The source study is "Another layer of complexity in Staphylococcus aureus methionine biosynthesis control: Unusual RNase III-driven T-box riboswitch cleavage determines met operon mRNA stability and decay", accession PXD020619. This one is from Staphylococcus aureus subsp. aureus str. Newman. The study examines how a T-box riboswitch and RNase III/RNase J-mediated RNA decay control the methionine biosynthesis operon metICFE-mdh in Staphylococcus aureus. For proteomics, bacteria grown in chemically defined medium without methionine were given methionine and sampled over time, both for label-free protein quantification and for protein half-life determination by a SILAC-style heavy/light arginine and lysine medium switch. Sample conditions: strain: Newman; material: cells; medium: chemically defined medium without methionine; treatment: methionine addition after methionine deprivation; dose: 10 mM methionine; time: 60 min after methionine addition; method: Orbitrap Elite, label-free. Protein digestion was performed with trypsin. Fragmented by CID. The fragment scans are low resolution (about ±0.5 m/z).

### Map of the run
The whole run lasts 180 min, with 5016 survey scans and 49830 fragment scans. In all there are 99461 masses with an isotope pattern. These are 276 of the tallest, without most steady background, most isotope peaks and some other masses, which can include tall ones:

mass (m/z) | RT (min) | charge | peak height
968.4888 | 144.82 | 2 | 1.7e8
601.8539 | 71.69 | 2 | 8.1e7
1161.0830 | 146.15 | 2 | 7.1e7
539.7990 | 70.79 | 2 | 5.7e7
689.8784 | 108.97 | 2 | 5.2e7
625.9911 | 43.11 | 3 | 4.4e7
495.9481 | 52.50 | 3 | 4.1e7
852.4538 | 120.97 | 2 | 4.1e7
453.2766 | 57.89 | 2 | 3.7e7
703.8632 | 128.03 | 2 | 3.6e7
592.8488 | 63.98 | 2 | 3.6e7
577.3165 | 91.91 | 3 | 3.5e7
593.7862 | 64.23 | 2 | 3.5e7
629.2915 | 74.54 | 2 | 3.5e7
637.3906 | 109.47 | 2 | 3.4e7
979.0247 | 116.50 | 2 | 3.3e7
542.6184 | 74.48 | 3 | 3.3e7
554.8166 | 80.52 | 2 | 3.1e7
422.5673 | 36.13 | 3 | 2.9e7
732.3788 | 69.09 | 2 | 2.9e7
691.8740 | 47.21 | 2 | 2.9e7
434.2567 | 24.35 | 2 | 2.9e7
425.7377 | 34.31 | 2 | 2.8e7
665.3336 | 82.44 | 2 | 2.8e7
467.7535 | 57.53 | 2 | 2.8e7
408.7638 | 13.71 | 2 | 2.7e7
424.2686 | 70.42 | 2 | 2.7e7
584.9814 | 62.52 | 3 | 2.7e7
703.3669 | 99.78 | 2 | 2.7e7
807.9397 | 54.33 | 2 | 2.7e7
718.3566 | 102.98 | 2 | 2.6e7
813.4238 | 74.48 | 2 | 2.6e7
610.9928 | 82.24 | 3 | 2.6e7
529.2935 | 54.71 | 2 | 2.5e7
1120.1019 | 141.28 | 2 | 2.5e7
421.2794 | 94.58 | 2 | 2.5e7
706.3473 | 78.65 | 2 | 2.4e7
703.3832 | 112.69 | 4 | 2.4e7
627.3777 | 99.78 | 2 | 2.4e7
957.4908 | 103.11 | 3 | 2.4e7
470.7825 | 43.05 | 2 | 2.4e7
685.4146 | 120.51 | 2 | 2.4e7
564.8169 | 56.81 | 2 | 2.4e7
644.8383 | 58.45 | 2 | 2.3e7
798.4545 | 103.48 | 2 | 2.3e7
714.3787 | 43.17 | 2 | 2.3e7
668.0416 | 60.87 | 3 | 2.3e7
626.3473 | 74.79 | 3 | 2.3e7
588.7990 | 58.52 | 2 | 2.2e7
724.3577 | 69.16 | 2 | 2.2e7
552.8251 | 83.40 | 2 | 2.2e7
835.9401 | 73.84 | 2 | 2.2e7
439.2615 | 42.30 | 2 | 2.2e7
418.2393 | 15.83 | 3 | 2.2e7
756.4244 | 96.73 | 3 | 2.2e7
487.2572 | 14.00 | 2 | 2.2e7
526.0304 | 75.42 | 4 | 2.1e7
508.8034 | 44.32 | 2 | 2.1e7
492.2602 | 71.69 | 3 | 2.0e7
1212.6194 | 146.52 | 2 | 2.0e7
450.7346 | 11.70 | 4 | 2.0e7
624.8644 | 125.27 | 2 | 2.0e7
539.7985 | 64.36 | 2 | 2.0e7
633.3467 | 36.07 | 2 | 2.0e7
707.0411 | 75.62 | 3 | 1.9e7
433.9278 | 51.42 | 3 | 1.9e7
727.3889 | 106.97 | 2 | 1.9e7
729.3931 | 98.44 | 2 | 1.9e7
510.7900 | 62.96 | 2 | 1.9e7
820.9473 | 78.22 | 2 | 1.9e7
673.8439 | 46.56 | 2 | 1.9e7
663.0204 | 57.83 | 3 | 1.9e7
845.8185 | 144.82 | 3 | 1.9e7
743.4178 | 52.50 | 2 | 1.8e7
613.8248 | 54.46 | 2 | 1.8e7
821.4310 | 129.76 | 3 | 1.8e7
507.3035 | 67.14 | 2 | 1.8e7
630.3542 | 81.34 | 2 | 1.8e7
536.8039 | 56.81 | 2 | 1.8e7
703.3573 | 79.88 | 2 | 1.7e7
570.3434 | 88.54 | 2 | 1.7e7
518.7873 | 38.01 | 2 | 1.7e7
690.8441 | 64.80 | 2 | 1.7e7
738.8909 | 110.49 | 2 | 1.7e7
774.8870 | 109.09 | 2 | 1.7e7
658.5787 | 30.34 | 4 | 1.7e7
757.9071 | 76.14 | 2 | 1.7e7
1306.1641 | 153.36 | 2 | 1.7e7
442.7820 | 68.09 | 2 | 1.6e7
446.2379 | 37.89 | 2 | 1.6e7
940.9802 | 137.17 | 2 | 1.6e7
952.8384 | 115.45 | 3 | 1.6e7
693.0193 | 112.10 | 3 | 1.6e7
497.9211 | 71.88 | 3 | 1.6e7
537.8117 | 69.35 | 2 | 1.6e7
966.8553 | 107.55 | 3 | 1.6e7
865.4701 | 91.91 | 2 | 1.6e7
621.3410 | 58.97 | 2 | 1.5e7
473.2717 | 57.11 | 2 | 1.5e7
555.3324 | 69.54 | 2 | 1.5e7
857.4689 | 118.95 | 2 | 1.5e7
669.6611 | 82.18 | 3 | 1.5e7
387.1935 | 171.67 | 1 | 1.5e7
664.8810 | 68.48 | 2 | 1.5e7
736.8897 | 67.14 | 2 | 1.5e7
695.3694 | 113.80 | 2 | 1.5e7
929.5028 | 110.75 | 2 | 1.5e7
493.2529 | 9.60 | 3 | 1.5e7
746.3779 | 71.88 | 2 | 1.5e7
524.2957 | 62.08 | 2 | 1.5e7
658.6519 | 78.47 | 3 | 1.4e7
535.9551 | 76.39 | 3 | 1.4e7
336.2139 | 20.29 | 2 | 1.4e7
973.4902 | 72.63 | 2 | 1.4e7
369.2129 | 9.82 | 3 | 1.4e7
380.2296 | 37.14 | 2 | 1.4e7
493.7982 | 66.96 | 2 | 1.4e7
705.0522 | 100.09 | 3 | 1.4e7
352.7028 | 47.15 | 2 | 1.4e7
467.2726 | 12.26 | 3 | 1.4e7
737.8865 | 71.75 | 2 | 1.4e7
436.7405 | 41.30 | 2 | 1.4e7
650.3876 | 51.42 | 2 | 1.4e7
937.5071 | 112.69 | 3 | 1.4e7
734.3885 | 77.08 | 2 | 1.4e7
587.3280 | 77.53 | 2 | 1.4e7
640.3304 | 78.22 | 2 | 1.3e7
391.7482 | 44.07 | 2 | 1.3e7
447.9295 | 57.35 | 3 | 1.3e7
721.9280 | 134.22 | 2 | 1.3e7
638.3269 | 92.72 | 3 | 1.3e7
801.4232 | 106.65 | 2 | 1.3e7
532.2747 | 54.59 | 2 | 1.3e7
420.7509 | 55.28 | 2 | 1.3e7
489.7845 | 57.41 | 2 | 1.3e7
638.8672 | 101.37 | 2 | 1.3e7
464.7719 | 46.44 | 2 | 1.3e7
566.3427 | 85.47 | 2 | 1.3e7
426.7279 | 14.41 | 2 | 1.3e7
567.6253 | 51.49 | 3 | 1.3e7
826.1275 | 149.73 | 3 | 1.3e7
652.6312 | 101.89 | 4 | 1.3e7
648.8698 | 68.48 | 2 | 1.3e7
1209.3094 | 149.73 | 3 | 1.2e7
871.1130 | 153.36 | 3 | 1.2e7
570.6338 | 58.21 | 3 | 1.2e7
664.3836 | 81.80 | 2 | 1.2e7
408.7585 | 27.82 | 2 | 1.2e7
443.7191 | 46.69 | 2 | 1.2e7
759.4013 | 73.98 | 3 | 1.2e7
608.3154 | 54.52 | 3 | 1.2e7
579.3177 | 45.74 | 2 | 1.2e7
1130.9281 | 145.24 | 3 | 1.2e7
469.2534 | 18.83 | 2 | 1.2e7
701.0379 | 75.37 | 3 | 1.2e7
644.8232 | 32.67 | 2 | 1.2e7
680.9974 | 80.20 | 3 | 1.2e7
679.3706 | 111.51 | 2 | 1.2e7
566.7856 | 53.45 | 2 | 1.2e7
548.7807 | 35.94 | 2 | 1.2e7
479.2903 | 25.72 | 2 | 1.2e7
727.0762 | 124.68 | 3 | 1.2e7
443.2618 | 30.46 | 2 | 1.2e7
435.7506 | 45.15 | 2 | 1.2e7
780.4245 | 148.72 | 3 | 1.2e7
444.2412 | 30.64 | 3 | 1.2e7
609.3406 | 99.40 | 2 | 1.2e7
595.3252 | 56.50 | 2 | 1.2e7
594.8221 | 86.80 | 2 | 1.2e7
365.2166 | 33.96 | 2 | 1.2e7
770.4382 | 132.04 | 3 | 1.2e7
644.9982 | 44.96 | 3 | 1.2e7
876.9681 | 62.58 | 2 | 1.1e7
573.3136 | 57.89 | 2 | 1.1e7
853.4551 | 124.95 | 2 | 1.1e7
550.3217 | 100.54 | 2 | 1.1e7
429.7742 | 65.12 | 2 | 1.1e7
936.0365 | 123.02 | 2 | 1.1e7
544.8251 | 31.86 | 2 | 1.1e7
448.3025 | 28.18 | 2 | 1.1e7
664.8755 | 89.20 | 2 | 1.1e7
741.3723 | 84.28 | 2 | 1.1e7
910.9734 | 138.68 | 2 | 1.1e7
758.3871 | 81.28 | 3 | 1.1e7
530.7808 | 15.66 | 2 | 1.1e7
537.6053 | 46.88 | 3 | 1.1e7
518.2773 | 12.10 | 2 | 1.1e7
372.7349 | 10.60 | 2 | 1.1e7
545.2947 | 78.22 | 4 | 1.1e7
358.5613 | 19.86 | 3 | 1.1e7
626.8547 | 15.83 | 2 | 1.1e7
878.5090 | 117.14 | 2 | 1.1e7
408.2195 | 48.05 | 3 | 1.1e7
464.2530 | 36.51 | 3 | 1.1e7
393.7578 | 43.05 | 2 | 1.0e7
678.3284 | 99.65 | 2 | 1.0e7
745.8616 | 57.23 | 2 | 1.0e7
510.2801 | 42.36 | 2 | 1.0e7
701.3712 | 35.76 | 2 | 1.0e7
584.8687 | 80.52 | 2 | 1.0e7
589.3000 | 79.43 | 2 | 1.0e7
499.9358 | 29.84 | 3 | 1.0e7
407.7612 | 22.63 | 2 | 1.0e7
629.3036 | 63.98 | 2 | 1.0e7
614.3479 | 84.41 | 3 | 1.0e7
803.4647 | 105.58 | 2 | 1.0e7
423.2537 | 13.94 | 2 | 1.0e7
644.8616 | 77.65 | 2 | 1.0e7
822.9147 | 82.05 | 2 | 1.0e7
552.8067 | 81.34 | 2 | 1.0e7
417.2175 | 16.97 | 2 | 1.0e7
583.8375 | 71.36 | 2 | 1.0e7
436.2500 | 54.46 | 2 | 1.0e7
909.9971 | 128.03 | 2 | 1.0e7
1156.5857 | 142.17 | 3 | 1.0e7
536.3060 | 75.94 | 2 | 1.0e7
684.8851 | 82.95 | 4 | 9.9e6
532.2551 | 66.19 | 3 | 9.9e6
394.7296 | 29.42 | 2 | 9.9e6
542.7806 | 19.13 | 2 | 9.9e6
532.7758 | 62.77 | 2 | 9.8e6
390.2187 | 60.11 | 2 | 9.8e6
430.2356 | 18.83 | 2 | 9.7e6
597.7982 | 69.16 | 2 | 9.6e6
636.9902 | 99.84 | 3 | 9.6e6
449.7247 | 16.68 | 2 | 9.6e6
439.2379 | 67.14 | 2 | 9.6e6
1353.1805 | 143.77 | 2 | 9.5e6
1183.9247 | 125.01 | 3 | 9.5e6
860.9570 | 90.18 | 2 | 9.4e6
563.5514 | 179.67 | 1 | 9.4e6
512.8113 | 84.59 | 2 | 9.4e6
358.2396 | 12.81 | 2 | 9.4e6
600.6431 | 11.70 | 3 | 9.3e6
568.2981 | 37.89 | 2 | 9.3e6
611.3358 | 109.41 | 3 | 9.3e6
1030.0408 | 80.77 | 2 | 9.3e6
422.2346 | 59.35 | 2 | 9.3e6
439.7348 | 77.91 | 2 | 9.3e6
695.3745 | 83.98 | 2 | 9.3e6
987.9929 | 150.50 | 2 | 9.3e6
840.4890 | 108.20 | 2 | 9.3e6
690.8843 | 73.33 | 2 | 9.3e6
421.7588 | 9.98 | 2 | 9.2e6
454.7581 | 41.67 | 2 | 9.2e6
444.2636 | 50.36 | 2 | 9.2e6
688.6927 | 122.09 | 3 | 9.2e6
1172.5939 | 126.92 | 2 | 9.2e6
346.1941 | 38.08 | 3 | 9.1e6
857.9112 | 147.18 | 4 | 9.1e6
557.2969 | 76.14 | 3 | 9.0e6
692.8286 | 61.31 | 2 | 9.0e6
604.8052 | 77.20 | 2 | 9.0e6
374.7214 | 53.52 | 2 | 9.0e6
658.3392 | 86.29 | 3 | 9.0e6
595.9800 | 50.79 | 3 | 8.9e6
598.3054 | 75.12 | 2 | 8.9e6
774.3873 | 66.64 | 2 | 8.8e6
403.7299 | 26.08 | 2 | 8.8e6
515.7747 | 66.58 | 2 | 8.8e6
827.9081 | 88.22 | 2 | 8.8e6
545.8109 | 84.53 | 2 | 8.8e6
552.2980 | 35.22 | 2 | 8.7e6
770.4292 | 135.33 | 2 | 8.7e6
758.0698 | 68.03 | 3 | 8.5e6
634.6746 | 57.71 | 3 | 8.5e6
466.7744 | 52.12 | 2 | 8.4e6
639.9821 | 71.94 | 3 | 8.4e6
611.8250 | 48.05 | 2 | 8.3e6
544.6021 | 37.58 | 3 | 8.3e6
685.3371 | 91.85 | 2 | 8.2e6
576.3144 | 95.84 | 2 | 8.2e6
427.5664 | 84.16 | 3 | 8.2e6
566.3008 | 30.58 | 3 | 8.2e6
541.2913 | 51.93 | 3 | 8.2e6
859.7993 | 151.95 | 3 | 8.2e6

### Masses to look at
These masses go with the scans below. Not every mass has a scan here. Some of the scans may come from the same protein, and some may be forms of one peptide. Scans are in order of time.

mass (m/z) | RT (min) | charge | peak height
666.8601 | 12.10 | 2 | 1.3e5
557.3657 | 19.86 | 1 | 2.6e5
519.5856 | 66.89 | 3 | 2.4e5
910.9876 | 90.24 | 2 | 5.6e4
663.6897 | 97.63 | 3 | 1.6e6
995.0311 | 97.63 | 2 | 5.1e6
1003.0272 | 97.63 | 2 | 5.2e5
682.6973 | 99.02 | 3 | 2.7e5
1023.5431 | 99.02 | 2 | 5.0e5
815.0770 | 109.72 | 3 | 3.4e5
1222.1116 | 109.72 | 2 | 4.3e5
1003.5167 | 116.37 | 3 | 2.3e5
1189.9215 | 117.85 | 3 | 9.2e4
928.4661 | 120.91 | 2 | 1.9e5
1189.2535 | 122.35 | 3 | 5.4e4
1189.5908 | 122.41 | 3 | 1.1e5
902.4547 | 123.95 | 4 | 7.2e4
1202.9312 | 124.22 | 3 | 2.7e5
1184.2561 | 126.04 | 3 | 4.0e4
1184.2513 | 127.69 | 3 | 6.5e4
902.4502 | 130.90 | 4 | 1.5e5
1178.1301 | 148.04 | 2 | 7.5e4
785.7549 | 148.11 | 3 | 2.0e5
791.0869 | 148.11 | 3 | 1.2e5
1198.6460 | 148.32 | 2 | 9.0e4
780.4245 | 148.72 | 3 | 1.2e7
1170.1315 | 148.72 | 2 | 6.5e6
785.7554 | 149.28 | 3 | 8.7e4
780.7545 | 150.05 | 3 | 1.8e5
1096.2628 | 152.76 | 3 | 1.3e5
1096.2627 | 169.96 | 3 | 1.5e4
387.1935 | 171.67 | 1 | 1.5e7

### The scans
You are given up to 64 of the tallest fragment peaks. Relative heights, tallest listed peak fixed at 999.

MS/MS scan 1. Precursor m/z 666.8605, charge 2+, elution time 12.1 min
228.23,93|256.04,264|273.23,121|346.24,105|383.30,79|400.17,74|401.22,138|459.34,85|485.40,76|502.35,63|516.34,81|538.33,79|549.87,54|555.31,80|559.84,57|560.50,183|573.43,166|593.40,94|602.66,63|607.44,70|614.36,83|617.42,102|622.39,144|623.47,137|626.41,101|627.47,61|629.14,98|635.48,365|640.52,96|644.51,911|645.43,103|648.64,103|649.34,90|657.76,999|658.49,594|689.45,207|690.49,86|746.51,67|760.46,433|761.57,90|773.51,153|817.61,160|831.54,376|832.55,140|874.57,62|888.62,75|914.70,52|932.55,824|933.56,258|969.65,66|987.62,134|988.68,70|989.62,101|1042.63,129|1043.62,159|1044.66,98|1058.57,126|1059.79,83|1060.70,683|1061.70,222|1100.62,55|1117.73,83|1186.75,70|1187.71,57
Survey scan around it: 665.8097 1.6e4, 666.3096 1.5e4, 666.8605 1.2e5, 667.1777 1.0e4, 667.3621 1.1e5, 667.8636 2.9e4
Interpretation: SK[Carbamidomethyl]QTAAETLAQK
How sure: 50%
Could also be: [Carbamidomethyl]-SKQTAAETLAQK [25%]
The fragments leave the site open.
Peak assignments for the leading candidate: b2 273.23; y3 346.24; b3-H2O 383.30; b3 401.22; y4 459.34; b4-NH3 485.40; b4 502.35; b5-H2O 555.31; y5 560.50; b5 573.43; b6-H2O 626.41; b6 644.51; b6 13C 645.43; prec-H2O^2 657.76; y6 689.45; y6 13C 690.49; y7 760.46; y7 13C 761.57; b7 773.51; y8 831.54; y8 13C 832.55; b8 874.57; y9-H2O 914.70; y9 932.55; y9 13C 933.56; b9-H2O 969.65; b9 987.62; b9 13C 988.68; y10-H2O 1042.63; y10-NH3 1043.62; y10-NH3 13C 1044.66; b10 1058.57; y10 1060.70; y10 13C 1061.70; b11 1186.75; b11 13C 1187.71

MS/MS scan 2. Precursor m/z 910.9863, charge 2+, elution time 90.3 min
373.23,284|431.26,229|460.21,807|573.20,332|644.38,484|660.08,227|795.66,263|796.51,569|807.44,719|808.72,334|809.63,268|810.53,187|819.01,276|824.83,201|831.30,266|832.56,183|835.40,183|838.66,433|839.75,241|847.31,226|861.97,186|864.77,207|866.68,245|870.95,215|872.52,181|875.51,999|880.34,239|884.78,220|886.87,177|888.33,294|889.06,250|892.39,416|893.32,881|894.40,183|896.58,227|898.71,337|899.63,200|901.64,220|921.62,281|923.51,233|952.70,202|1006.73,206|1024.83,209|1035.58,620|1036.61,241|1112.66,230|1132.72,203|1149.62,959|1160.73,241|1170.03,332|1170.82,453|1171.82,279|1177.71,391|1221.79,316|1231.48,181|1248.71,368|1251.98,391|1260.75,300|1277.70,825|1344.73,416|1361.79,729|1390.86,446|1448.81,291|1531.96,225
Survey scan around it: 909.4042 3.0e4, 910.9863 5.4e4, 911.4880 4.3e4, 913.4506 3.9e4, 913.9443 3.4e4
Interpretation: AIFVIQNNNYAISTPR
How sure: 99%
Peak assignments: y3 373.23; b4 431.26; y4 460.21; y5 573.20; y6 644.38; y7 807.44; y14^2 819.01; y15-H2O^2 866.68; a8 872.52; y15^2 875.51; y8 921.62; y9 1035.58; y9 13C 1036.61; y10 1149.62; b10 1177.71; b11 1248.71; y11 1277.70; b12-NH3 1344.73; b12 1361.79; y12 1390.86; b13 1448.81

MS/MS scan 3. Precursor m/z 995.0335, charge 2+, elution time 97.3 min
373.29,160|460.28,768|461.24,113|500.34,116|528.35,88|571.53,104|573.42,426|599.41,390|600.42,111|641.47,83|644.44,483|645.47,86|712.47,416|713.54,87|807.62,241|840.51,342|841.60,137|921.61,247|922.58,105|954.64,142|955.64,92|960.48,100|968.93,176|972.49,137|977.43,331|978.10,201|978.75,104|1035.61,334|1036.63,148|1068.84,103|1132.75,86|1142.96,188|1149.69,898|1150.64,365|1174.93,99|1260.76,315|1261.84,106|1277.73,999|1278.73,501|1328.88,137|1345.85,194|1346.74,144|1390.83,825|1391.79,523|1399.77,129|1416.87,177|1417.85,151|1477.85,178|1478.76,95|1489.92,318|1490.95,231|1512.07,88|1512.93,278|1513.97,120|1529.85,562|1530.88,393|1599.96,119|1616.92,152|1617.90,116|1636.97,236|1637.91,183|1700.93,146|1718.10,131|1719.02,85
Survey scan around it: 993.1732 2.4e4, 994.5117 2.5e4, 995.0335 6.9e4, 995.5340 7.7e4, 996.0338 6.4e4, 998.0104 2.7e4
Against scan 2, this peptide measures about 168.09 Da heavier. Recurring here: that scan's y5, y6, y7, y8, y9, y10, y11 and y12. Shifted by that mass: scan 2's b4 to 599.41 (b6 here), b10 to 1345.85 (b12 here), b11 to 1416.87 (b13 here), b12 to 1529.85 (b14 here), b13 to 1616.92 (b15 here).
Interpretation: APAIFVIQNNNYAISTPR
How sure: 99%
Peak assignments: y3 373.29; y4 460.28; y4 13C 461.24; b5 500.34; a6 571.53; y5 573.42; b6 599.41; b6 13C 600.42; y6 644.44; y6 13C 645.47; b7 712.47; b7 13C 713.54; y7 807.62; b8 840.51; b8 13C 841.60; y8 921.61; y8 13C 922.58; b9 954.64; b9 13C 955.64; y9 1035.61; y9 13C 1036.63; y10 1149.69; y10 13C 1150.64; y11 1277.73; y11 13C 1278.73; b12 1345.85; b12 13C 1346.74; y12 1390.83; y12 13C 1391.79; b13-NH3 1399.77; b13 1416.87; b13 13C 1417.85; y13 1489.92; y13 13C 1490.95; b14-NH3 1512.93; b14-NH3 13C 1513.97; b14 1529.85; b14 13C 1530.88; b15-NH3 1599.96; b15 1616.92; b15 13C 1617.90; y14 1636.97; y14 13C 1637.91; b16-NH3 1700.93; b16 1718.10; b16 13C 1719.02

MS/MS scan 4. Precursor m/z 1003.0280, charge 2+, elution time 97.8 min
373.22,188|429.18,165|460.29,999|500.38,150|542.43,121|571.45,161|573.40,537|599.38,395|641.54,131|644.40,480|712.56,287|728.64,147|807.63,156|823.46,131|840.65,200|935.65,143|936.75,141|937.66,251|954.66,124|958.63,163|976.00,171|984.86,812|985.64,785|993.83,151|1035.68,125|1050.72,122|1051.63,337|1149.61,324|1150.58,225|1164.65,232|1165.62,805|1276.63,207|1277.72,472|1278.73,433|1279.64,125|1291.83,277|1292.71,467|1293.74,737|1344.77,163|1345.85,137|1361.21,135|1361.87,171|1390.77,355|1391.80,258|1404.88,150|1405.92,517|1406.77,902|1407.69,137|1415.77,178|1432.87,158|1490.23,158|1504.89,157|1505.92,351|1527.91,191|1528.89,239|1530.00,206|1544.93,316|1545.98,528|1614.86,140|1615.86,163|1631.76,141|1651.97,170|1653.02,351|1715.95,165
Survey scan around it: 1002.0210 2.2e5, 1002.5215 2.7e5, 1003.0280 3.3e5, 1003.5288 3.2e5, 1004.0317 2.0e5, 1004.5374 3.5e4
Interpretation: unidentified

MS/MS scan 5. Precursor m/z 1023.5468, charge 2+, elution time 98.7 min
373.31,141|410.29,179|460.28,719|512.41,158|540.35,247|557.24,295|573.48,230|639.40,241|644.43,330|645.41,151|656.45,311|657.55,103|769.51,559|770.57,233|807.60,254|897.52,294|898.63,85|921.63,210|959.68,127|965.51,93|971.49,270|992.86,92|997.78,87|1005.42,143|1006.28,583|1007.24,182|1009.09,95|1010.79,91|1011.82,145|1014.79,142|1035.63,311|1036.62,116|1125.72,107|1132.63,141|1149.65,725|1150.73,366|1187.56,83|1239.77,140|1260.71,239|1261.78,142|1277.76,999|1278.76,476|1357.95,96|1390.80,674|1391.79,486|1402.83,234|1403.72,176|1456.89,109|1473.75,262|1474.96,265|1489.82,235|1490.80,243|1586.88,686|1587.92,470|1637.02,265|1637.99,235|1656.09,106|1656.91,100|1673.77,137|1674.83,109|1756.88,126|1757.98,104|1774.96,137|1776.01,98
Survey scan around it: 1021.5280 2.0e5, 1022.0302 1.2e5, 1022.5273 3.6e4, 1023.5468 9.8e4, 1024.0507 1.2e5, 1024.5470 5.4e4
Relative to scan 3, the neutral mass is about 57.03 Da heavier. The peaks in common include that scan's y7, y8, y9, y10, y11, y12, y13 and y14. Moved by the same mass: that scan's b5 to 557.24, b6 to 656.45, b7 to 769.51, b8 to 897.52, b12 to 1402.83.
Interpretation: [Carbamidomethyl]-APAIFVIQNNNYAISTPR
How sure: 90%
Peak assignments: y3 373.31; b4 410.29; y4 460.28; b5-NH3 540.35; b5 557.24; y5 573.48; y11^2 or b6-NH3 639.40; y6 644.43; y6 13C 645.41; b6 656.45; b6 13C 657.55; b7 769.51; b7 13C 770.57; y7 807.60; b8 897.52; b8 13C 898.63; y8 921.63; y17^2 959.68; prec-H2O^2 1014.79; y9 1035.63; y9 13C 1036.62; b10 1125.72; y10-NH3 1132.63; y10 1149.65; y10 13C 1150.73; b11 1239.77; y11-NH3 1260.71; y11-NH3 13C 1261.78; y11 1277.76; y11 13C 1278.76; y12 1390.80; y12 13C 1391.79; b12 1402.83; b12 13C 1403.72; b13 1473.75; y13 1489.82; y13 13C 1490.80; b14 1586.88; b14 13C 1587.92; y14 1637.02; y14 13C 1637.99; b16-H2O 1756.88; b16 1774.96; b16 13C 1776.01

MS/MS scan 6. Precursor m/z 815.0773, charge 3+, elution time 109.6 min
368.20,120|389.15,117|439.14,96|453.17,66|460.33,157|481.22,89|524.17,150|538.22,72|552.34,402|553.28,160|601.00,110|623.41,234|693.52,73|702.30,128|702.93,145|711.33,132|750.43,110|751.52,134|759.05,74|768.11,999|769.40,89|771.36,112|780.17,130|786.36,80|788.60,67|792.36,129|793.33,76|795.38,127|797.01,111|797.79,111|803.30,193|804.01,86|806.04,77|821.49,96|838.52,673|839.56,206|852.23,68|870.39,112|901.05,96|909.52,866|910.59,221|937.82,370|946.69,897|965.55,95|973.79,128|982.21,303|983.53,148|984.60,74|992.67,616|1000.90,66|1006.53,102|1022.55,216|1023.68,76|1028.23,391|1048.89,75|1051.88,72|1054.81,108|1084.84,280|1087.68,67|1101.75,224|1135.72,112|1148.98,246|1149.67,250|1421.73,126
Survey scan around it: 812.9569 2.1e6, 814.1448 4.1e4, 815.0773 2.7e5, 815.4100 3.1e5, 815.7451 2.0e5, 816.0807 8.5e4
Interpretation: LGFYAPTAGQEASQLASQYALEK
How sure: 99%
Peak assignments: y3 389.15; y4 460.33; b4 481.22; b5 552.34; b5 13C 553.28; y5 623.41; b14^2 711.33; b7 750.43; y6 751.52; b15-H2O^2 759.05; b15^2 768.11; b8 821.49; y7 838.52; y7 13C 839.56; y8 909.52; y8 13C 910.59; y18^2 946.69; y19^2 982.21; b19-H2O^2 983.53; b19^2 992.67; b10 1006.53; y9 1022.55; y9 13C 1023.68; b20^2 1028.23; b21^2 1084.84; b11 1135.72; b22^2 1148.98; b14 1421.73

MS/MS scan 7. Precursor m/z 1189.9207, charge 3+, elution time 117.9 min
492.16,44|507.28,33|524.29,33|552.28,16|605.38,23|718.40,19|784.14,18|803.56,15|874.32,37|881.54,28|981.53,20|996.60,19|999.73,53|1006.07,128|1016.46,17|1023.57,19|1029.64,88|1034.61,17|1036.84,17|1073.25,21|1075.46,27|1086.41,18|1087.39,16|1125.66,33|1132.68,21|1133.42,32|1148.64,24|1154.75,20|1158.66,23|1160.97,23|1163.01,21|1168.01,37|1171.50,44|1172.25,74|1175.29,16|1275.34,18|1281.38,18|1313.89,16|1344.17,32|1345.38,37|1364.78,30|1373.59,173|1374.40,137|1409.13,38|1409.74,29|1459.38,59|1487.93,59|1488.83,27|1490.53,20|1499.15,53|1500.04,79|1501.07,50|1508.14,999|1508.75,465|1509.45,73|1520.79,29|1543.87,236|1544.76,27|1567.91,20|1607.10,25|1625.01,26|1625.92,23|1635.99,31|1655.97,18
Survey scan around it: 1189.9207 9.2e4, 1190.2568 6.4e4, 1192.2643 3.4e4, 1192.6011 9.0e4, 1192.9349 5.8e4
Interpretation: LGFYAPTAGQEASQ[Deamidated]LSSQYALEKEDYILPGYR selected as M+1
How sure: 60%
Could also be: LGFYAPTAGQ[Deamidated]EASQLSSQYALEKEDYILPGYR selected as M+1 [20%]; LGFYAPTAGQEASQLSSQ[Deamidated]YALEKEDYILPGYR selected as M+1 [5%]
Peak assignments for the leading candidate: y4 492.16; y5 605.38; y7 881.54; y27^3 1006.07; y28^3 1029.64; y18^2 1073.25; y9 1125.66; b22-H2O^2 1148.64; y23^2 1345.38; y24^2 1373.59; y25^2 1409.13; y27^2 1508.14; y28^2 1543.87

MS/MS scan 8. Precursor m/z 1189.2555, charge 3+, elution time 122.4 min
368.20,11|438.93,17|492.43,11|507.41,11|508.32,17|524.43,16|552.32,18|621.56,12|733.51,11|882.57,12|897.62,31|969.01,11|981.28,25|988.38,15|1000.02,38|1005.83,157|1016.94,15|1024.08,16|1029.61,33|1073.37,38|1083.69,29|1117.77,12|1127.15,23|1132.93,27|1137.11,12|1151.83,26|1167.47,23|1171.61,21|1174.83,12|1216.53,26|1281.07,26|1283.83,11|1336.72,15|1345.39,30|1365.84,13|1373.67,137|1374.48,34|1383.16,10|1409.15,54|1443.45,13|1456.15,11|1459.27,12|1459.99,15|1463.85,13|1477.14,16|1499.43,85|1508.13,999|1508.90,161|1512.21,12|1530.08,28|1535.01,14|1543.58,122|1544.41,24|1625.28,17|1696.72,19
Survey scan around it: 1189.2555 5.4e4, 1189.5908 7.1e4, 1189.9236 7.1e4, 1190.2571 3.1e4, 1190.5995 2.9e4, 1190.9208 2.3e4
Interpretation: LGFYAPTAGQEASQLSSQYALEKEDYILPGYR
How sure: 90%
Peak assignments: y27^3 1005.83; y18^2 1073.37; y30^3 1132.93; y31^3 1151.83; y20-H2O^2 1171.61; y21^2 1216.53; y22^2 1281.07; y25^2 1409.15; y27^2 1508.13; y28^2 1543.58

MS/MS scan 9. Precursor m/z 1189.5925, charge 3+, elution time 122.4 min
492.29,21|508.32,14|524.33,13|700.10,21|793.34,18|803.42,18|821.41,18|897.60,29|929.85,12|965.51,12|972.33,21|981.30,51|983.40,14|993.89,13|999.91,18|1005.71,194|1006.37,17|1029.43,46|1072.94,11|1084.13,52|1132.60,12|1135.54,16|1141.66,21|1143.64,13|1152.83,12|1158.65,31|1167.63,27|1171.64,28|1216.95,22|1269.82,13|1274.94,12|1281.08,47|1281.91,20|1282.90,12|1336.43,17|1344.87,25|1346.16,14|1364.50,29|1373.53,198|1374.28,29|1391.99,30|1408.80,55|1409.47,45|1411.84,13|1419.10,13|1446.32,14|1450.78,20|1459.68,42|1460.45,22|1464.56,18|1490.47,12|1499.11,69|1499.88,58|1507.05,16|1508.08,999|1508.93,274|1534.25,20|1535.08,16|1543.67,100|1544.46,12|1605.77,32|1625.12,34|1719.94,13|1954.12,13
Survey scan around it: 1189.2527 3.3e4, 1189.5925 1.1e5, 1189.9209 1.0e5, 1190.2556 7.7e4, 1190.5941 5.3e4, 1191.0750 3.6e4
Interpretation: LGFYAPTAGQEASQLSSQYALEKEDYILPGYR selected as M+1
How sure: 40%
Could also be: LGFYAPTAGQEASQ[Deamidated]LSSQYALEKEDYILPGYR [30%]; LGFYAPTAGQEASQLSSQ[Deamidated]YALEKEDYILPGYR [15%]
Deamidation and a 13C precursor both add about 1 Da.
Peak assignments for the leading candidate: y4 492.29; y27^3 1005.71; y28^3 1029.43; y20-H2O^2 1171.64; y22^2 1281.08; y23^2 1344.87; y24^2 1373.53; y25^2 1408.80; y26^2 1459.68; y27^2 1508.08; y28^2 1543.67; b30-H2O^2 1605.77; y29^2 1625.12

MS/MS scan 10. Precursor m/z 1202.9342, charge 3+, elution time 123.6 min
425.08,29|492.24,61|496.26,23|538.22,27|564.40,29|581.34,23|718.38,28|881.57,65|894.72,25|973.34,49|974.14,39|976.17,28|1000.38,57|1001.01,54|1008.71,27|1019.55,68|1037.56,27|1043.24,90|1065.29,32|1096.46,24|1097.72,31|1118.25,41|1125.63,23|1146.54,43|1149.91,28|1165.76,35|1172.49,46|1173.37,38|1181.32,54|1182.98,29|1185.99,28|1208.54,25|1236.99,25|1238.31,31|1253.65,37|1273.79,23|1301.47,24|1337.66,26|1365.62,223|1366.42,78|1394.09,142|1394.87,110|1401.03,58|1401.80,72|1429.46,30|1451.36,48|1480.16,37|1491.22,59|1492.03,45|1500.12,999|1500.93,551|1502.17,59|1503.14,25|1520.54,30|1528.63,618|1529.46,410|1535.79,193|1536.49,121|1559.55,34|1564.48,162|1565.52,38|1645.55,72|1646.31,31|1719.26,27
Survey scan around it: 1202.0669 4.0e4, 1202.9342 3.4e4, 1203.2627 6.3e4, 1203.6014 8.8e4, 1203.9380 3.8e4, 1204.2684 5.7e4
Interpretation: [Carbamidomethyl]-LGFYAPTAGQEASQLASQYALEKEDYILPGYR
How sure: 50%
Could also be: LGFYAPTAGQE[Carbamidomethyl]ASQLASQYALEKEDYILPGYR [5%]
The fragments leave the site open.
Peak assignments for the leading candidate: y4 492.24; b4 538.22; y6 718.38; y7 881.57; y17^2 1008.71; y18^2 1065.29; y9 1125.63; y10 1253.65; y24^2 or y11-NH3 1365.62; y26^2 1451.36; y27^2 1500.12

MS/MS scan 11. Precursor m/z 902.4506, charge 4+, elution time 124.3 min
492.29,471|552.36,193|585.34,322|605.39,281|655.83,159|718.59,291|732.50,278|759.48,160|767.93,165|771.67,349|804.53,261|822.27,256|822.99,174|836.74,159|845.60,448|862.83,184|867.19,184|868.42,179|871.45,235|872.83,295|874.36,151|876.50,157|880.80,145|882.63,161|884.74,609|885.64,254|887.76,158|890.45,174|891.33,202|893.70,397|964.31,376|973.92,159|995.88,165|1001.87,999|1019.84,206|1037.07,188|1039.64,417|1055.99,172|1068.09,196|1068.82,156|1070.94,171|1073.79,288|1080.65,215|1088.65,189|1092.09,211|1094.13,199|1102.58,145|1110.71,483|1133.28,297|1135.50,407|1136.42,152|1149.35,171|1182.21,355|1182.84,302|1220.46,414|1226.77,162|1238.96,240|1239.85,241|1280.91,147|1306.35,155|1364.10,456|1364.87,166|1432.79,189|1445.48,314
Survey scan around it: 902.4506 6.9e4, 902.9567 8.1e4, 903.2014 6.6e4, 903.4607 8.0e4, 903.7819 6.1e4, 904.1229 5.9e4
Interpretation: LGFYAPTAGQEASQLASQYALEK[Carbamidomethyl]EDYILPGYR
How sure: 15%
Could also be: LGFYAPTAGQEASQLASQYALEKED[Carbamidomethyl]YILPGYR [10%]; LGFYAPTAGQEASQLASQYALEKE[Carbamidomethyl]DYILPGYR [10%]
The fragments leave the site open.
Peak assignments for the leading candidate: y4 492.29; b5 552.36; y5 605.39; y10^2 655.83; y6 718.59; b7-H2O 732.50; y16^2 1001.87; y17^2 1037.07; b11 1135.50; b11 13C 1136.42; b22^2 or y19-NH3^2 1149.35; b24^2 1306.35; b25^2 1364.10; b26^2 1445.48

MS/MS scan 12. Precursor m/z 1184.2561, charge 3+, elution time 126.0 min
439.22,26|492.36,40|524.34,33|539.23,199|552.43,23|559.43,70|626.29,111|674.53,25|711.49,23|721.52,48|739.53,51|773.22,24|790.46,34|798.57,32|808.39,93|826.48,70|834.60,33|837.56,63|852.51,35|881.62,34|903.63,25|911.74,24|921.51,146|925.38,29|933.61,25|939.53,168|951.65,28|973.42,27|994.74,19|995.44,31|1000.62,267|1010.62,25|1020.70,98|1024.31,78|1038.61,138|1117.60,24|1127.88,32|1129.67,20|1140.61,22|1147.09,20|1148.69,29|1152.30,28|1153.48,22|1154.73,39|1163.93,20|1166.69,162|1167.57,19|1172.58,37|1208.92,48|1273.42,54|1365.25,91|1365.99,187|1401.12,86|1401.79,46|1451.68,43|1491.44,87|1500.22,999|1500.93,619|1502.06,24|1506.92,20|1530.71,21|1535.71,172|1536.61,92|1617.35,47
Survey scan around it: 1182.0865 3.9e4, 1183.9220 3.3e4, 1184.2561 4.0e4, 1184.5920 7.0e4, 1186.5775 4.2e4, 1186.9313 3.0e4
Relative to scan 6, the neutral mass is about 1107.54 Da heavier. Shared peaks include that scan's b5. Shifted by that mass, divided by the ion's charge: scan 6's y18^2 to 1500.22 (y27^2 here), y19^2 to 1535.71 (y28^2 here).
Interpretation: LGFYAPTAGQEASQLASQ[Deamidated]YALEKEDYILPGYR
How sure: 75%
Peak assignments: y4 492.36; b5 552.43; y7 881.62; y16^2 973.42; b11-H2O 1117.60; y19^2 1129.67; y21^2 1208.92; y22^2 1273.42; y24^2 1365.99; y25^2 1401.12; y26^2 1451.68; y27-H2O^2 1491.44; y27^2 1500.22; y28^2 1535.71; y29^2 1617.35

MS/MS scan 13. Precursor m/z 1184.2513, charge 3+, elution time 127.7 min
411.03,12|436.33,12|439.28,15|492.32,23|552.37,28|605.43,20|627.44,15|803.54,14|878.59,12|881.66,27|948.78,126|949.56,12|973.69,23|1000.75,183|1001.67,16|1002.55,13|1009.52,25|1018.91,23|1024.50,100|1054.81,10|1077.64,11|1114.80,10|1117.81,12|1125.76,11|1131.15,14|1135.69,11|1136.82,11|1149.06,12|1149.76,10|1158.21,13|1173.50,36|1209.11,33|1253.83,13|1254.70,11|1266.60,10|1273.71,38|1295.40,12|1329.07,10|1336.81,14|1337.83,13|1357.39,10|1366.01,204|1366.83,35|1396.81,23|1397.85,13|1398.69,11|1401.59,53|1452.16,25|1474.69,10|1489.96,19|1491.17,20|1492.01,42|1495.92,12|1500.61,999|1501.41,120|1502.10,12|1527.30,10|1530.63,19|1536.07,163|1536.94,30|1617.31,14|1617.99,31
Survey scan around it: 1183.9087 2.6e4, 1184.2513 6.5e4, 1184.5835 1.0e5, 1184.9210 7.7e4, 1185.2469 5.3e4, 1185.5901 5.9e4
Compared with scan 6, the neutral mass is about 1107.52 Da heavier. Recurring here: scan 6's b5. Moved by the same mass, divided by the ion's charge: that scan's y18^2 to 1500.61 (y27^2 here), y19^2 to 1536.07 (y28^2 here).
Interpretation: LGFYAPTAGQEASQLASQ[Deamidated]YALEKEDYILPGYR
How sure: 80%
Could also be: LGFYAPTAGQEASQ[Deamidated]LASQYALEKEDYILPGYR [5%]
The fragments leave the site open.
Peak assignments for the leading candidate: y4 492.32; b5 552.37; y5 605.43; y7 881.66; y16^2 973.69; y27^3 or y17-NH3^2 1000.75; y28^3 1024.50; y20^2 1173.50; y24^2 1366.01; y25^2 1401.59; y26^2 1452.16; y27^2 1500.61; y28^2 1536.07

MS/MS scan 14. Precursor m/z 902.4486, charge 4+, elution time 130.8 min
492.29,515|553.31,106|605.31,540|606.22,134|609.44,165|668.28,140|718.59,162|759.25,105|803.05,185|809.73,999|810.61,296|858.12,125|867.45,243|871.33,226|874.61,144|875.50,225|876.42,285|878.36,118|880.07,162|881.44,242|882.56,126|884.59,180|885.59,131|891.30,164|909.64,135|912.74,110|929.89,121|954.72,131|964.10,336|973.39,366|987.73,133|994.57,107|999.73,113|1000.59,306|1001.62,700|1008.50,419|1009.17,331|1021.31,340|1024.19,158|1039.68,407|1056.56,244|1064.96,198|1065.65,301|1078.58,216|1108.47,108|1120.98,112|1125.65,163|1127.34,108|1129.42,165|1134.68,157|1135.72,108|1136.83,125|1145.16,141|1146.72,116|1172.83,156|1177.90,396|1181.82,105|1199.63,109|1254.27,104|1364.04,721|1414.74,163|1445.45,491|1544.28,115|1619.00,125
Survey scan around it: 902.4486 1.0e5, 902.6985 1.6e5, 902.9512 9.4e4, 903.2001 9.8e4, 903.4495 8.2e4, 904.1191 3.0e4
Interpretation: [Carbamidomethyl]-LGFYAPTAGQEASQLASQYALEKEDYILPGYR
How sure: 25%
Could also be: LGFYAPTAGQE[Carbamidomethyl]ASQLASQYALEKEDYILPGYR [5%]
The fragments leave the site open.
Peak assignments for the leading candidate: y4 492.29; y5 605.31; y5 13C 606.22; b5 609.44; y6 718.59; b17^2 875.50; b8 878.36; y7 881.44; y7 13C 882.56; y16^2 973.39; y27^3 1000.59; y17^2 1008.50; b19^2 1021.31; y18^2 1064.96; y9-NH3 1108.47; y9 1125.65; y30^3 1127.34; y19^2 1129.42; y20^2 1172.83; b22^2 1177.90; b25^2 1364.04; b26^2 1445.45

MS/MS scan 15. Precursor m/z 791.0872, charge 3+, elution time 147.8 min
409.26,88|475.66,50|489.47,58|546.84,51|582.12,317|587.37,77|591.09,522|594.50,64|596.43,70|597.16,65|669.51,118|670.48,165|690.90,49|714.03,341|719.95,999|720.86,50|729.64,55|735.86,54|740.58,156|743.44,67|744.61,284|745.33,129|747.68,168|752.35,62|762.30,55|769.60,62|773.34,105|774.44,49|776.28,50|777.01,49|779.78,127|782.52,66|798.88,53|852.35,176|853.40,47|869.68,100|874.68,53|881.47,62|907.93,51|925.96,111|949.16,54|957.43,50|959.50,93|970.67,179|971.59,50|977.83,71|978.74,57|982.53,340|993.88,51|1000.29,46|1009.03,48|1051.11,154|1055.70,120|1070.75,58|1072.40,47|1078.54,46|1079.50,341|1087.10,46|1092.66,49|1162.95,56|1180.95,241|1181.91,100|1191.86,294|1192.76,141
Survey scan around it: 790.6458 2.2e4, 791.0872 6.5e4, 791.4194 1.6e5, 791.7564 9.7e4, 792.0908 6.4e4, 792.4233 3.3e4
Interpretation: DVPQIIW[Dioxidation]HGLPLTEAFLFSR
How sure: 85%
Peak assignments: y3 409.26; y10-H2O^2 582.12; y10^2 591.09; y5 669.51; y18^3 719.95; y6 740.58; y13^2 744.61; b15^2 852.35; y7 869.68; b16^2 925.96; y8 970.67; y8 13C 971.59; b18^2 1055.70; y18^2 1079.50; y10 1180.95; y10 13C 1181.91; b10 1191.86; b10 13C 1192.76

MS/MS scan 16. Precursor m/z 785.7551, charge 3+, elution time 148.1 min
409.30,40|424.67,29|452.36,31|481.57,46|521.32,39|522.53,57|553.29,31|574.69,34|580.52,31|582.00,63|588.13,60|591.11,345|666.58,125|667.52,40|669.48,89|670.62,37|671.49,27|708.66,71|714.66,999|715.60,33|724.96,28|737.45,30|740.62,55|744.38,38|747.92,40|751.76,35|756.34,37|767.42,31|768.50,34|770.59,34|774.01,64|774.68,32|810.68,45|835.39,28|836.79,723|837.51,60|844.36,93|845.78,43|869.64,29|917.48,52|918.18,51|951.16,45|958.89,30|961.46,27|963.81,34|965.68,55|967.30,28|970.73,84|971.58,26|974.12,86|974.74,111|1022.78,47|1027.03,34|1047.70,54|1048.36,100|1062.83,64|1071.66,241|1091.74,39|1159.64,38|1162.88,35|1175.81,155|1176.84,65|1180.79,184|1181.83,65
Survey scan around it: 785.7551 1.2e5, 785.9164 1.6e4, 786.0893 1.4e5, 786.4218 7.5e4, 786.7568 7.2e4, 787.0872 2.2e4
Against scan 15, the neutral mass is about 16.00 Da lighter. The peaks in common include that scan's y5, y6, y7, y8, y10 and y10^2. Moved by the same mass, divided by the ion's charge: that scan's b10 to 1175.81, b15^2 to 844.36, b18^2 to 1047.70, y18^3 to 714.66.
Interpretation: DVPQIIW[Oxidation]HGLPLTEAFLFSR
How sure: 65%
Could also be: DVPQIIWH[Oxidation]GLPLTEAFLFSR [5%]
The fragments leave the site open.
Peak assignments for the leading candidate: y4 522.53; y10^2 591.11; b6 666.58; b6 13C 667.52; y5 669.48; y5 13C 670.62; y18^3 714.66; y6 740.62; y14-H2O^2 836.79; b15^2 844.36; y14^2 845.78; y7 869.64; y16^2 958.89; y8 970.73; y8 13C 971.58; b17^2 974.12; y17^2 1022.78; b18^2 1047.70; b10 1175.81; b10 13C 1176.84; y10 1180.79; y10 13C 1181.83

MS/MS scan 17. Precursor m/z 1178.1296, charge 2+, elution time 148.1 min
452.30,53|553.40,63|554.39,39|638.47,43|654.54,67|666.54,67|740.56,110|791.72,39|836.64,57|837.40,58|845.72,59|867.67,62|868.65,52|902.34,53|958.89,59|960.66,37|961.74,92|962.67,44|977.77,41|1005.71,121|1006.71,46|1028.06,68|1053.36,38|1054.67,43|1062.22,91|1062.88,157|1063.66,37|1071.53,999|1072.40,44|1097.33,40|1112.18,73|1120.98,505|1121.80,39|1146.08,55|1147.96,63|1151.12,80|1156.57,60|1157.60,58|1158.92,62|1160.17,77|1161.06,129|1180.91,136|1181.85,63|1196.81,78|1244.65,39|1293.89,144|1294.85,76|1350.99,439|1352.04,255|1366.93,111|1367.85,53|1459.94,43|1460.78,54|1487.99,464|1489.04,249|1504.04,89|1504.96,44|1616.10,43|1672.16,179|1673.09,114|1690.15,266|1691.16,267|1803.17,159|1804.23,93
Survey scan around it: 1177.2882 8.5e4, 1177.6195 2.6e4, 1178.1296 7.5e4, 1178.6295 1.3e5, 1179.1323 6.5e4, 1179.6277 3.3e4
Relative to scan 15, this peptide measures about 16.00 Da lighter. Recurring here: that scan's y6 and y10. Shifted by that mass, divided by the ion's charge: scan 15's y18^2 to 1071.53.
Interpretation: DVPQIIW[Oxidation]HGLPLTEAFLFSR
How sure: 90%
Peak assignments: b5 553.40; b6 666.54; y6 740.56; y14-H2O^2 836.64; y14^2 845.72; b7 868.65; y15^2 902.34; y16^2 958.89; a8 977.77; b8 1005.71; b8 13C 1006.71; y18-H2O^2 1062.22; y18^2 1071.53; y19^2 1120.98; b10-NH3 1158.92; y10 1180.91; y10 13C 1181.85; y11 1293.89; y11 13C 1294.85; y12 1350.99; y12 13C 1352.04; y13 1487.99; y13 13C 1489.04; b14 1616.10; y14 1690.15; y14 13C 1691.16; y15 1803.17; y15 13C 1804.23

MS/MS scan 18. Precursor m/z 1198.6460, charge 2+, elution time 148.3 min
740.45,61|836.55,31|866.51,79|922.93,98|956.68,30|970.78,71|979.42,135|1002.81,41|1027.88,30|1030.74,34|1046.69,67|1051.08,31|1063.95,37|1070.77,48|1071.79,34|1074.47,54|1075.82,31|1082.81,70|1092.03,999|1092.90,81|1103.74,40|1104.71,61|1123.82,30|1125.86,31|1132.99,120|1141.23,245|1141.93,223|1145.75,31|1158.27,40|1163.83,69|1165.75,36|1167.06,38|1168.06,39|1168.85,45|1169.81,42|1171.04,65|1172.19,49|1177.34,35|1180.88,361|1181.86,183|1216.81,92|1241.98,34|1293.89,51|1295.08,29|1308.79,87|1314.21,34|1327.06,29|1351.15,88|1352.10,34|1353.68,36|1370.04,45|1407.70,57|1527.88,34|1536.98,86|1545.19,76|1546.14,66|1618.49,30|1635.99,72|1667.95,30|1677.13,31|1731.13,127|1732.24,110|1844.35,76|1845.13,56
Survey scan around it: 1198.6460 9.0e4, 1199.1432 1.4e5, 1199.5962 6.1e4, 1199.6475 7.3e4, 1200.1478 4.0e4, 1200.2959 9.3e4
Against scan 15, the neutral mass is about 25.04 Da heavier. The peaks in common include scan 15's y6, y8 and y10. Shifted by that mass, divided by the ion's charge: scan 15's b10 to 1216.81, y18^2 to 1092.03.
Interpretation: DVPQIIWH[Carbamidomethyl]GLPLTEAFLFSR
How sure: 90%
Peak assignments: y6 740.45; y15^2 922.93; y8 970.78; y16^2 979.42; b8 1046.69; a9 1075.82; y18^2 1092.03; b9 1103.74; y19^2 1141.23; y10-NH3 1163.83; y10 1180.88; y10 13C 1181.86; b10 1216.81; y11 1293.89; y11 13C 1295.08; y12 1351.15; y12 13C 1352.10; y13 1545.19; y13 13C 1546.14; y14 1731.13; y14 13C 1732.24; y15 1844.35

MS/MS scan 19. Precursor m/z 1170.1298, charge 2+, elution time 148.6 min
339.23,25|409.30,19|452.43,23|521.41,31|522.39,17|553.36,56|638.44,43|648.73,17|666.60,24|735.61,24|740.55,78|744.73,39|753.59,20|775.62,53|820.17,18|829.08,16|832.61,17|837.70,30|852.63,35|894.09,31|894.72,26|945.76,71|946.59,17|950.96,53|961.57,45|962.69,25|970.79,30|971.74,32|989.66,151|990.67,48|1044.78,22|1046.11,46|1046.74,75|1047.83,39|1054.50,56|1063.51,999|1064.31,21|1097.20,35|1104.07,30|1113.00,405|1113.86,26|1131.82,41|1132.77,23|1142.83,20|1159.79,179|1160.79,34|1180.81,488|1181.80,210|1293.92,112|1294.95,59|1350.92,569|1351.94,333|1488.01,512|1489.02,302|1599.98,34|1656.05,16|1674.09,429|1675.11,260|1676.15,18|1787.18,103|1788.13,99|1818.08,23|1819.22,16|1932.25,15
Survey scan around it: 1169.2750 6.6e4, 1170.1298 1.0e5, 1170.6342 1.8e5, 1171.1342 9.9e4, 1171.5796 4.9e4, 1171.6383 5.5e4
Relative to scan 18, the neutral mass is about 57.03 Da lighter. Recurring here: that scan's y6, y8, y10, y11 and y12. Moved by the same mass: that scan's b8 to 989.66, b9 to 1046.74, b10 to 1159.79, y13 to 1488.01, y14 to 1674.09.
Interpretation: DVPQIIWHGLPLTEAFLFSR
How sure: 99%
Peak assignments: y3 409.30; b5 553.36; b6 666.60; y13-H2O^2 735.61; y6 740.55; y13^2 744.73; y14^2 837.70; y15^2 894.09; a8 961.57; y8 970.79; b8-H2O 971.74; b8 989.66; b8 13C 990.67; b9 1046.74; b9 13C 1047.83; y18^2 1063.51; y19^2 1113.00; a10 1131.82; b10-NH3 1142.83; b10 1159.79; b10 13C 1160.79; y10 1180.81; y10 13C 1181.80; y11 1293.92; y11 13C 1294.95; y12 1350.92; y12 13C 1351.94; y13 1488.01; y13 13C 1489.02; b14 1599.98; y14-H2O 1656.05; y14 1674.09; y14 13C 1675.11; y15 1787.18; y15 13C 1788.13; b16 1818.08; b16 13C 1819.22

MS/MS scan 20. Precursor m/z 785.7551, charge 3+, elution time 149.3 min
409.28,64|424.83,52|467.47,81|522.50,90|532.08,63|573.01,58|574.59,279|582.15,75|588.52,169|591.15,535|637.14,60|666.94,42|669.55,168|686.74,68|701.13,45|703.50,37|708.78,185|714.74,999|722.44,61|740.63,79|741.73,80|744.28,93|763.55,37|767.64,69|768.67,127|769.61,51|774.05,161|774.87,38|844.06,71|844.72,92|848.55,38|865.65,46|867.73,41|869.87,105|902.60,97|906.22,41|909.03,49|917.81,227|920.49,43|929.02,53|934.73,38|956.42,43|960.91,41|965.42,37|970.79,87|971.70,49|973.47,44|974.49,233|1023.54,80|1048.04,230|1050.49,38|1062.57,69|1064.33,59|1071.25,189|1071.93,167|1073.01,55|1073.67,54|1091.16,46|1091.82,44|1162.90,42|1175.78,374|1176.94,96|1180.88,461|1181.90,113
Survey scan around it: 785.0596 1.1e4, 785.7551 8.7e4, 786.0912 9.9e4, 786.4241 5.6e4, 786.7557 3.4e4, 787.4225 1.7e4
The same neutral mass as scan 17, in a different charge state. Recurring here: that scan's y6, y10 and y18^2.
Interpretation: DVPQIIW[Oxidation]HGLPLTEAFLFSR
How sure: 50%
Could also be: DVP[Oxidation]QIIWHGLPLTEAFLFSR [15%]
The fragments leave the site open.
Peak assignments for the leading candidate: y4 522.50; b10^2 588.52; y10^2 591.15; b11^2 637.14; y5 669.55; y18^3 714.74; y6 740.63; b13^2 744.28; b16^2 917.81; y8 970.79; y8 13C 971.70; b17^2 974.49; b18^2 1048.04; y18^2 1071.25; b10 1175.78; b10 13C 1176.94; y10 1180.88; y10 13C 1181.90

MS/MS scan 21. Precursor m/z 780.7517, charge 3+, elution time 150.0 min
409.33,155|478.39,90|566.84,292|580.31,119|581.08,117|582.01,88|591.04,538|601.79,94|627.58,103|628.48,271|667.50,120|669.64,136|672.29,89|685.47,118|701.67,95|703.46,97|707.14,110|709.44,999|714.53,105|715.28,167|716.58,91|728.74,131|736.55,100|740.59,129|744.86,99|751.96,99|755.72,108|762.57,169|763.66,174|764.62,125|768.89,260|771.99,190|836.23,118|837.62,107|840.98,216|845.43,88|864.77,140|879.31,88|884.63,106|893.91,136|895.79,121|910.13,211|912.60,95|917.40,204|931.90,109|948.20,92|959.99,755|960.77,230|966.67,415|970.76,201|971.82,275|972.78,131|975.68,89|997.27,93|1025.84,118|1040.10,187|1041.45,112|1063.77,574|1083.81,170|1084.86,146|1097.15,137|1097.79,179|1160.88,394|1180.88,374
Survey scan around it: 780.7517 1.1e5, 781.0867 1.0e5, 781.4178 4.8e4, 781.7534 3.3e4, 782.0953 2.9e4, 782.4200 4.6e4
Relative to scan 19, the neutral mass is about 0.99 Da heavier. Shared peaks include that scan's y3, y6, y8, y10, y13^2, y14^2 and y18^2.
Interpretation: DVPQ[Deamidated]IIWHGLPLTEAFLFSR
How sure: 95%
Peak assignments: y3 409.33; y10^2 591.04; b6 667.50; y5 669.64; y6 740.59; y13^2 744.86; y14^2 837.62; b16^2 910.13; b17^2 966.67; y8 970.76; y18^2 1063.77; y9 or b19^2 1083.81; b10 1160.88; y10 1180.88

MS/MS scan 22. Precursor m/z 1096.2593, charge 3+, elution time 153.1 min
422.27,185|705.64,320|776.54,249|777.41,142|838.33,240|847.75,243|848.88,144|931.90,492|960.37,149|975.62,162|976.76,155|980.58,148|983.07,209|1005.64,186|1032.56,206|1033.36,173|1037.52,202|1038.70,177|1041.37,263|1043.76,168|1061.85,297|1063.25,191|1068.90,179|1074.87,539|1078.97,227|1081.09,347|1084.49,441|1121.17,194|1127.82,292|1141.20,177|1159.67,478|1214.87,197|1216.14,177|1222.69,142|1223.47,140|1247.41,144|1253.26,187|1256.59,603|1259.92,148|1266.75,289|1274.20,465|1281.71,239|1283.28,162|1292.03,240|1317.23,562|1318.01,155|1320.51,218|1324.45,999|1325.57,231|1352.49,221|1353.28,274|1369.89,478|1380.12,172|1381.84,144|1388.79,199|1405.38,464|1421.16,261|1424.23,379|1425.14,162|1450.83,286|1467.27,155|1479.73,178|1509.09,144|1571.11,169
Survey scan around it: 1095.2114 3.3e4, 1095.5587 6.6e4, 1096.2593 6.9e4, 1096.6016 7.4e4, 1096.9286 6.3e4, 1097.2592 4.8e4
Interpretation: GNQFPEGVNALSPQ[Deamidated]IIIGAQYIQAAGVAFALK
How sure: 40%
Could also be: GNQFPEGVNALSPQIIIGAQ[Deamidated]YIQAAGVAFALK [10%]; GNQFPEGVNALSPQIIIGAQYIQ[Deamidated]AAGVAFALK [5%]
The fragments leave the site open.
Peak assignments for the leading candidate: y7 705.64; y8 776.54; y8 13C 777.41; y9 847.75; y9 13C 848.88; y10 975.62; y20^2 1037.52; y21^2 1081.09; b11 1127.82; b12 1214.87; b24-H2O^2 1247.41; b24^2 1256.59; b25^2 1292.03; b26^2 1320.51; b27^2 1369.89; y13 1380.12; b28^2 1405.38; y28^2 1421.16; y14 1450.83; b31^2 1571.11

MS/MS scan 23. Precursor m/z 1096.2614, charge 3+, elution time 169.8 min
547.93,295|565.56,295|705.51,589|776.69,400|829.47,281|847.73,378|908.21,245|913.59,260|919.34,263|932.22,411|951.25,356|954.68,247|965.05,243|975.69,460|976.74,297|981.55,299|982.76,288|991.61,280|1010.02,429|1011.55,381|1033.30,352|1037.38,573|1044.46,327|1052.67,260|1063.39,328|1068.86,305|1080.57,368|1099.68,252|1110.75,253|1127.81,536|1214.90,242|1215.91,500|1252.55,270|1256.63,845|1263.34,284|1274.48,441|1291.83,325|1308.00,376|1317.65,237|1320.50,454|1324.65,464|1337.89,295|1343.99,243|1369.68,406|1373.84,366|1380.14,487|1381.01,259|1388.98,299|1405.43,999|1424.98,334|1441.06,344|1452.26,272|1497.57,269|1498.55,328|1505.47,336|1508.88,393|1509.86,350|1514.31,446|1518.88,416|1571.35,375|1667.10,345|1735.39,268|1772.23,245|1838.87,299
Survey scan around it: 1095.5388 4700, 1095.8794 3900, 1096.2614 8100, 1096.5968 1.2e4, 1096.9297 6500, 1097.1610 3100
Interpretation: GNQFPEGVNALSPQIIIGAQYIQ[Deamidated]AAGVAFALK
How sure: 60%
Could also be: GNQFPEGVNALSPQIIIGAQ[Deamidated]YIQAAGVAFALK [20%]
The fragments leave the site open.
Peak assignments for the leading candidate: y7 705.51; y8 776.69; b8 829.47; y9 847.73; y20^2 1037.38; y21^2 1080.57; b21^2 or a11 1099.68; b11-NH3 1110.75; b11 1127.81; b12 1214.90; b24^2 1256.63; b25^2 1291.83; y26^2 1308.00; b26^2 1320.50; b27^2 1369.68; b28^2 1405.43; b30-H2O^2 1505.47; y15 1508.88; y15 13C 1509.86; b30^2 1514.31; y17 1735.39

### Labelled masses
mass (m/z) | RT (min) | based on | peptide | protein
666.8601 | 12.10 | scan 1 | SK[Carbamidomethyl]QTAAETLAQK (only a guess) | pdhA, if the peptide is right
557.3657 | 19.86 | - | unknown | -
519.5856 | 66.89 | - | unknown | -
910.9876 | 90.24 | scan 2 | AIFVIQNNNYAISTPR | pdhA
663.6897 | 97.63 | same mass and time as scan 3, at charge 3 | APAIFVIQNNNYAISTPR | pdhA
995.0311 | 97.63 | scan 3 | APAIFVIQNNNYAISTPR | pdhA
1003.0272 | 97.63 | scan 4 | unknown | -
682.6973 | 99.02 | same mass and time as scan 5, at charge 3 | [Carbamidomethyl]-APAIFVIQNNNYAISTPR | pdhA
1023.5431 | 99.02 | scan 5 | [Carbamidomethyl]-APAIFVIQNNNYAISTPR | pdhA
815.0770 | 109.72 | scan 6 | LGFYAPTAGQEASQLASQYALEK | pdhA
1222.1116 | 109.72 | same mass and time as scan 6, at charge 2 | LGFYAPTAGQEASQLASQYALEK | pdhA
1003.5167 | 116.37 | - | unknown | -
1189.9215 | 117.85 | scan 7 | LGFYAPTAGQEASQ[Deamidated]LSSQYALEKEDYILPGYR selected as M+1 (uncertain) | a variant or close relative of pdhA
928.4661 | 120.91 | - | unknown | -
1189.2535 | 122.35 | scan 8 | LGFYAPTAGQEASQLSSQYALEKEDYILPGYR | a variant or close relative of pdhA
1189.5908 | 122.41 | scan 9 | LGFYAPTAGQEASQLSSQYALEKEDYILPGYR selected as M+1 (uncertain) | a variant or close relative of pdhA
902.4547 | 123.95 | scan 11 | LGFYAPTAGQEASQLASQYALEK[Carbamidomethyl]EDYILPGYR (only a guess) | pdhA, if the peptide is right
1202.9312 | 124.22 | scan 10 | [Carbamidomethyl]-LGFYAPTAGQEASQLASQYALEKEDYILPGYR (only a guess) | pdhA, if the peptide is right
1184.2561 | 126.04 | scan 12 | LGFYAPTAGQEASQLASQ[Deamidated]YALEKEDYILPGYR (uncertain) | pdhA, if the peptide is right
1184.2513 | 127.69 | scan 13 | LGFYAPTAGQEASQLASQ[Deamidated]YALEKEDYILPGYR (site uncertain) | pdhA
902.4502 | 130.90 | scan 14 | [Carbamidomethyl]-LGFYAPTAGQEASQLASQYALEKEDYILPGYR (only a guess) | pdhA, if the peptide is right
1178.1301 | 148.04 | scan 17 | DVPQIIW[Oxidation]HGLPLTEAFLFSR | pdhA
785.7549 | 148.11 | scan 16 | DVPQIIW[Oxidation]HGLPLTEAFLFSR (uncertain) | pdhA, if the peptide is right
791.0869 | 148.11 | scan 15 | DVPQIIW[Dioxidation]HGLPLTEAFLFSR | pdhA
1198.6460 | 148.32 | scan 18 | DVPQIIWH[Carbamidomethyl]GLPLTEAFLFSR | pdhA
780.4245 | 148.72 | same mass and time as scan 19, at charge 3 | DVPQIIWHGLPLTEAFLFSR | pdhA
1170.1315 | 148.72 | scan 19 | DVPQIIWHGLPLTEAFLFSR | pdhA
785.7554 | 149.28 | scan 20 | DVPQIIW[Oxidation]HGLPLTEAFLFSR (uncertain) | pdhA, if the peptide is right
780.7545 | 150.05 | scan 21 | DVPQ[Deamidated]IIWHGLPLTEAFLFSR | pdhA
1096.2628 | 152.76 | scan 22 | GNQFPEGVNALSPQ[Deamidated]IIIGAQYIQAAGVAFALK (only a guess) | pdhA, if the peptide is right
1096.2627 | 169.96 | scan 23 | GNQFPEGVNALSPQIIIGAQYIQ[Deamidated]AAGVAFALK (uncertain) | pdhA, if the peptide is right
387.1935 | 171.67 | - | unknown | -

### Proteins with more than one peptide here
- Scans 2, 3, 5, 6, 7, 8, 9, 13, 15, 17, 18, 19 and 21: 6 peptides of Pyruvate dehydrogenase E1 component subunit alpha (pdhA, P60089) or of its close relatives. Scans 1, 10, 11, 12, 14, 16, 20, 22 and 23 may belong here too.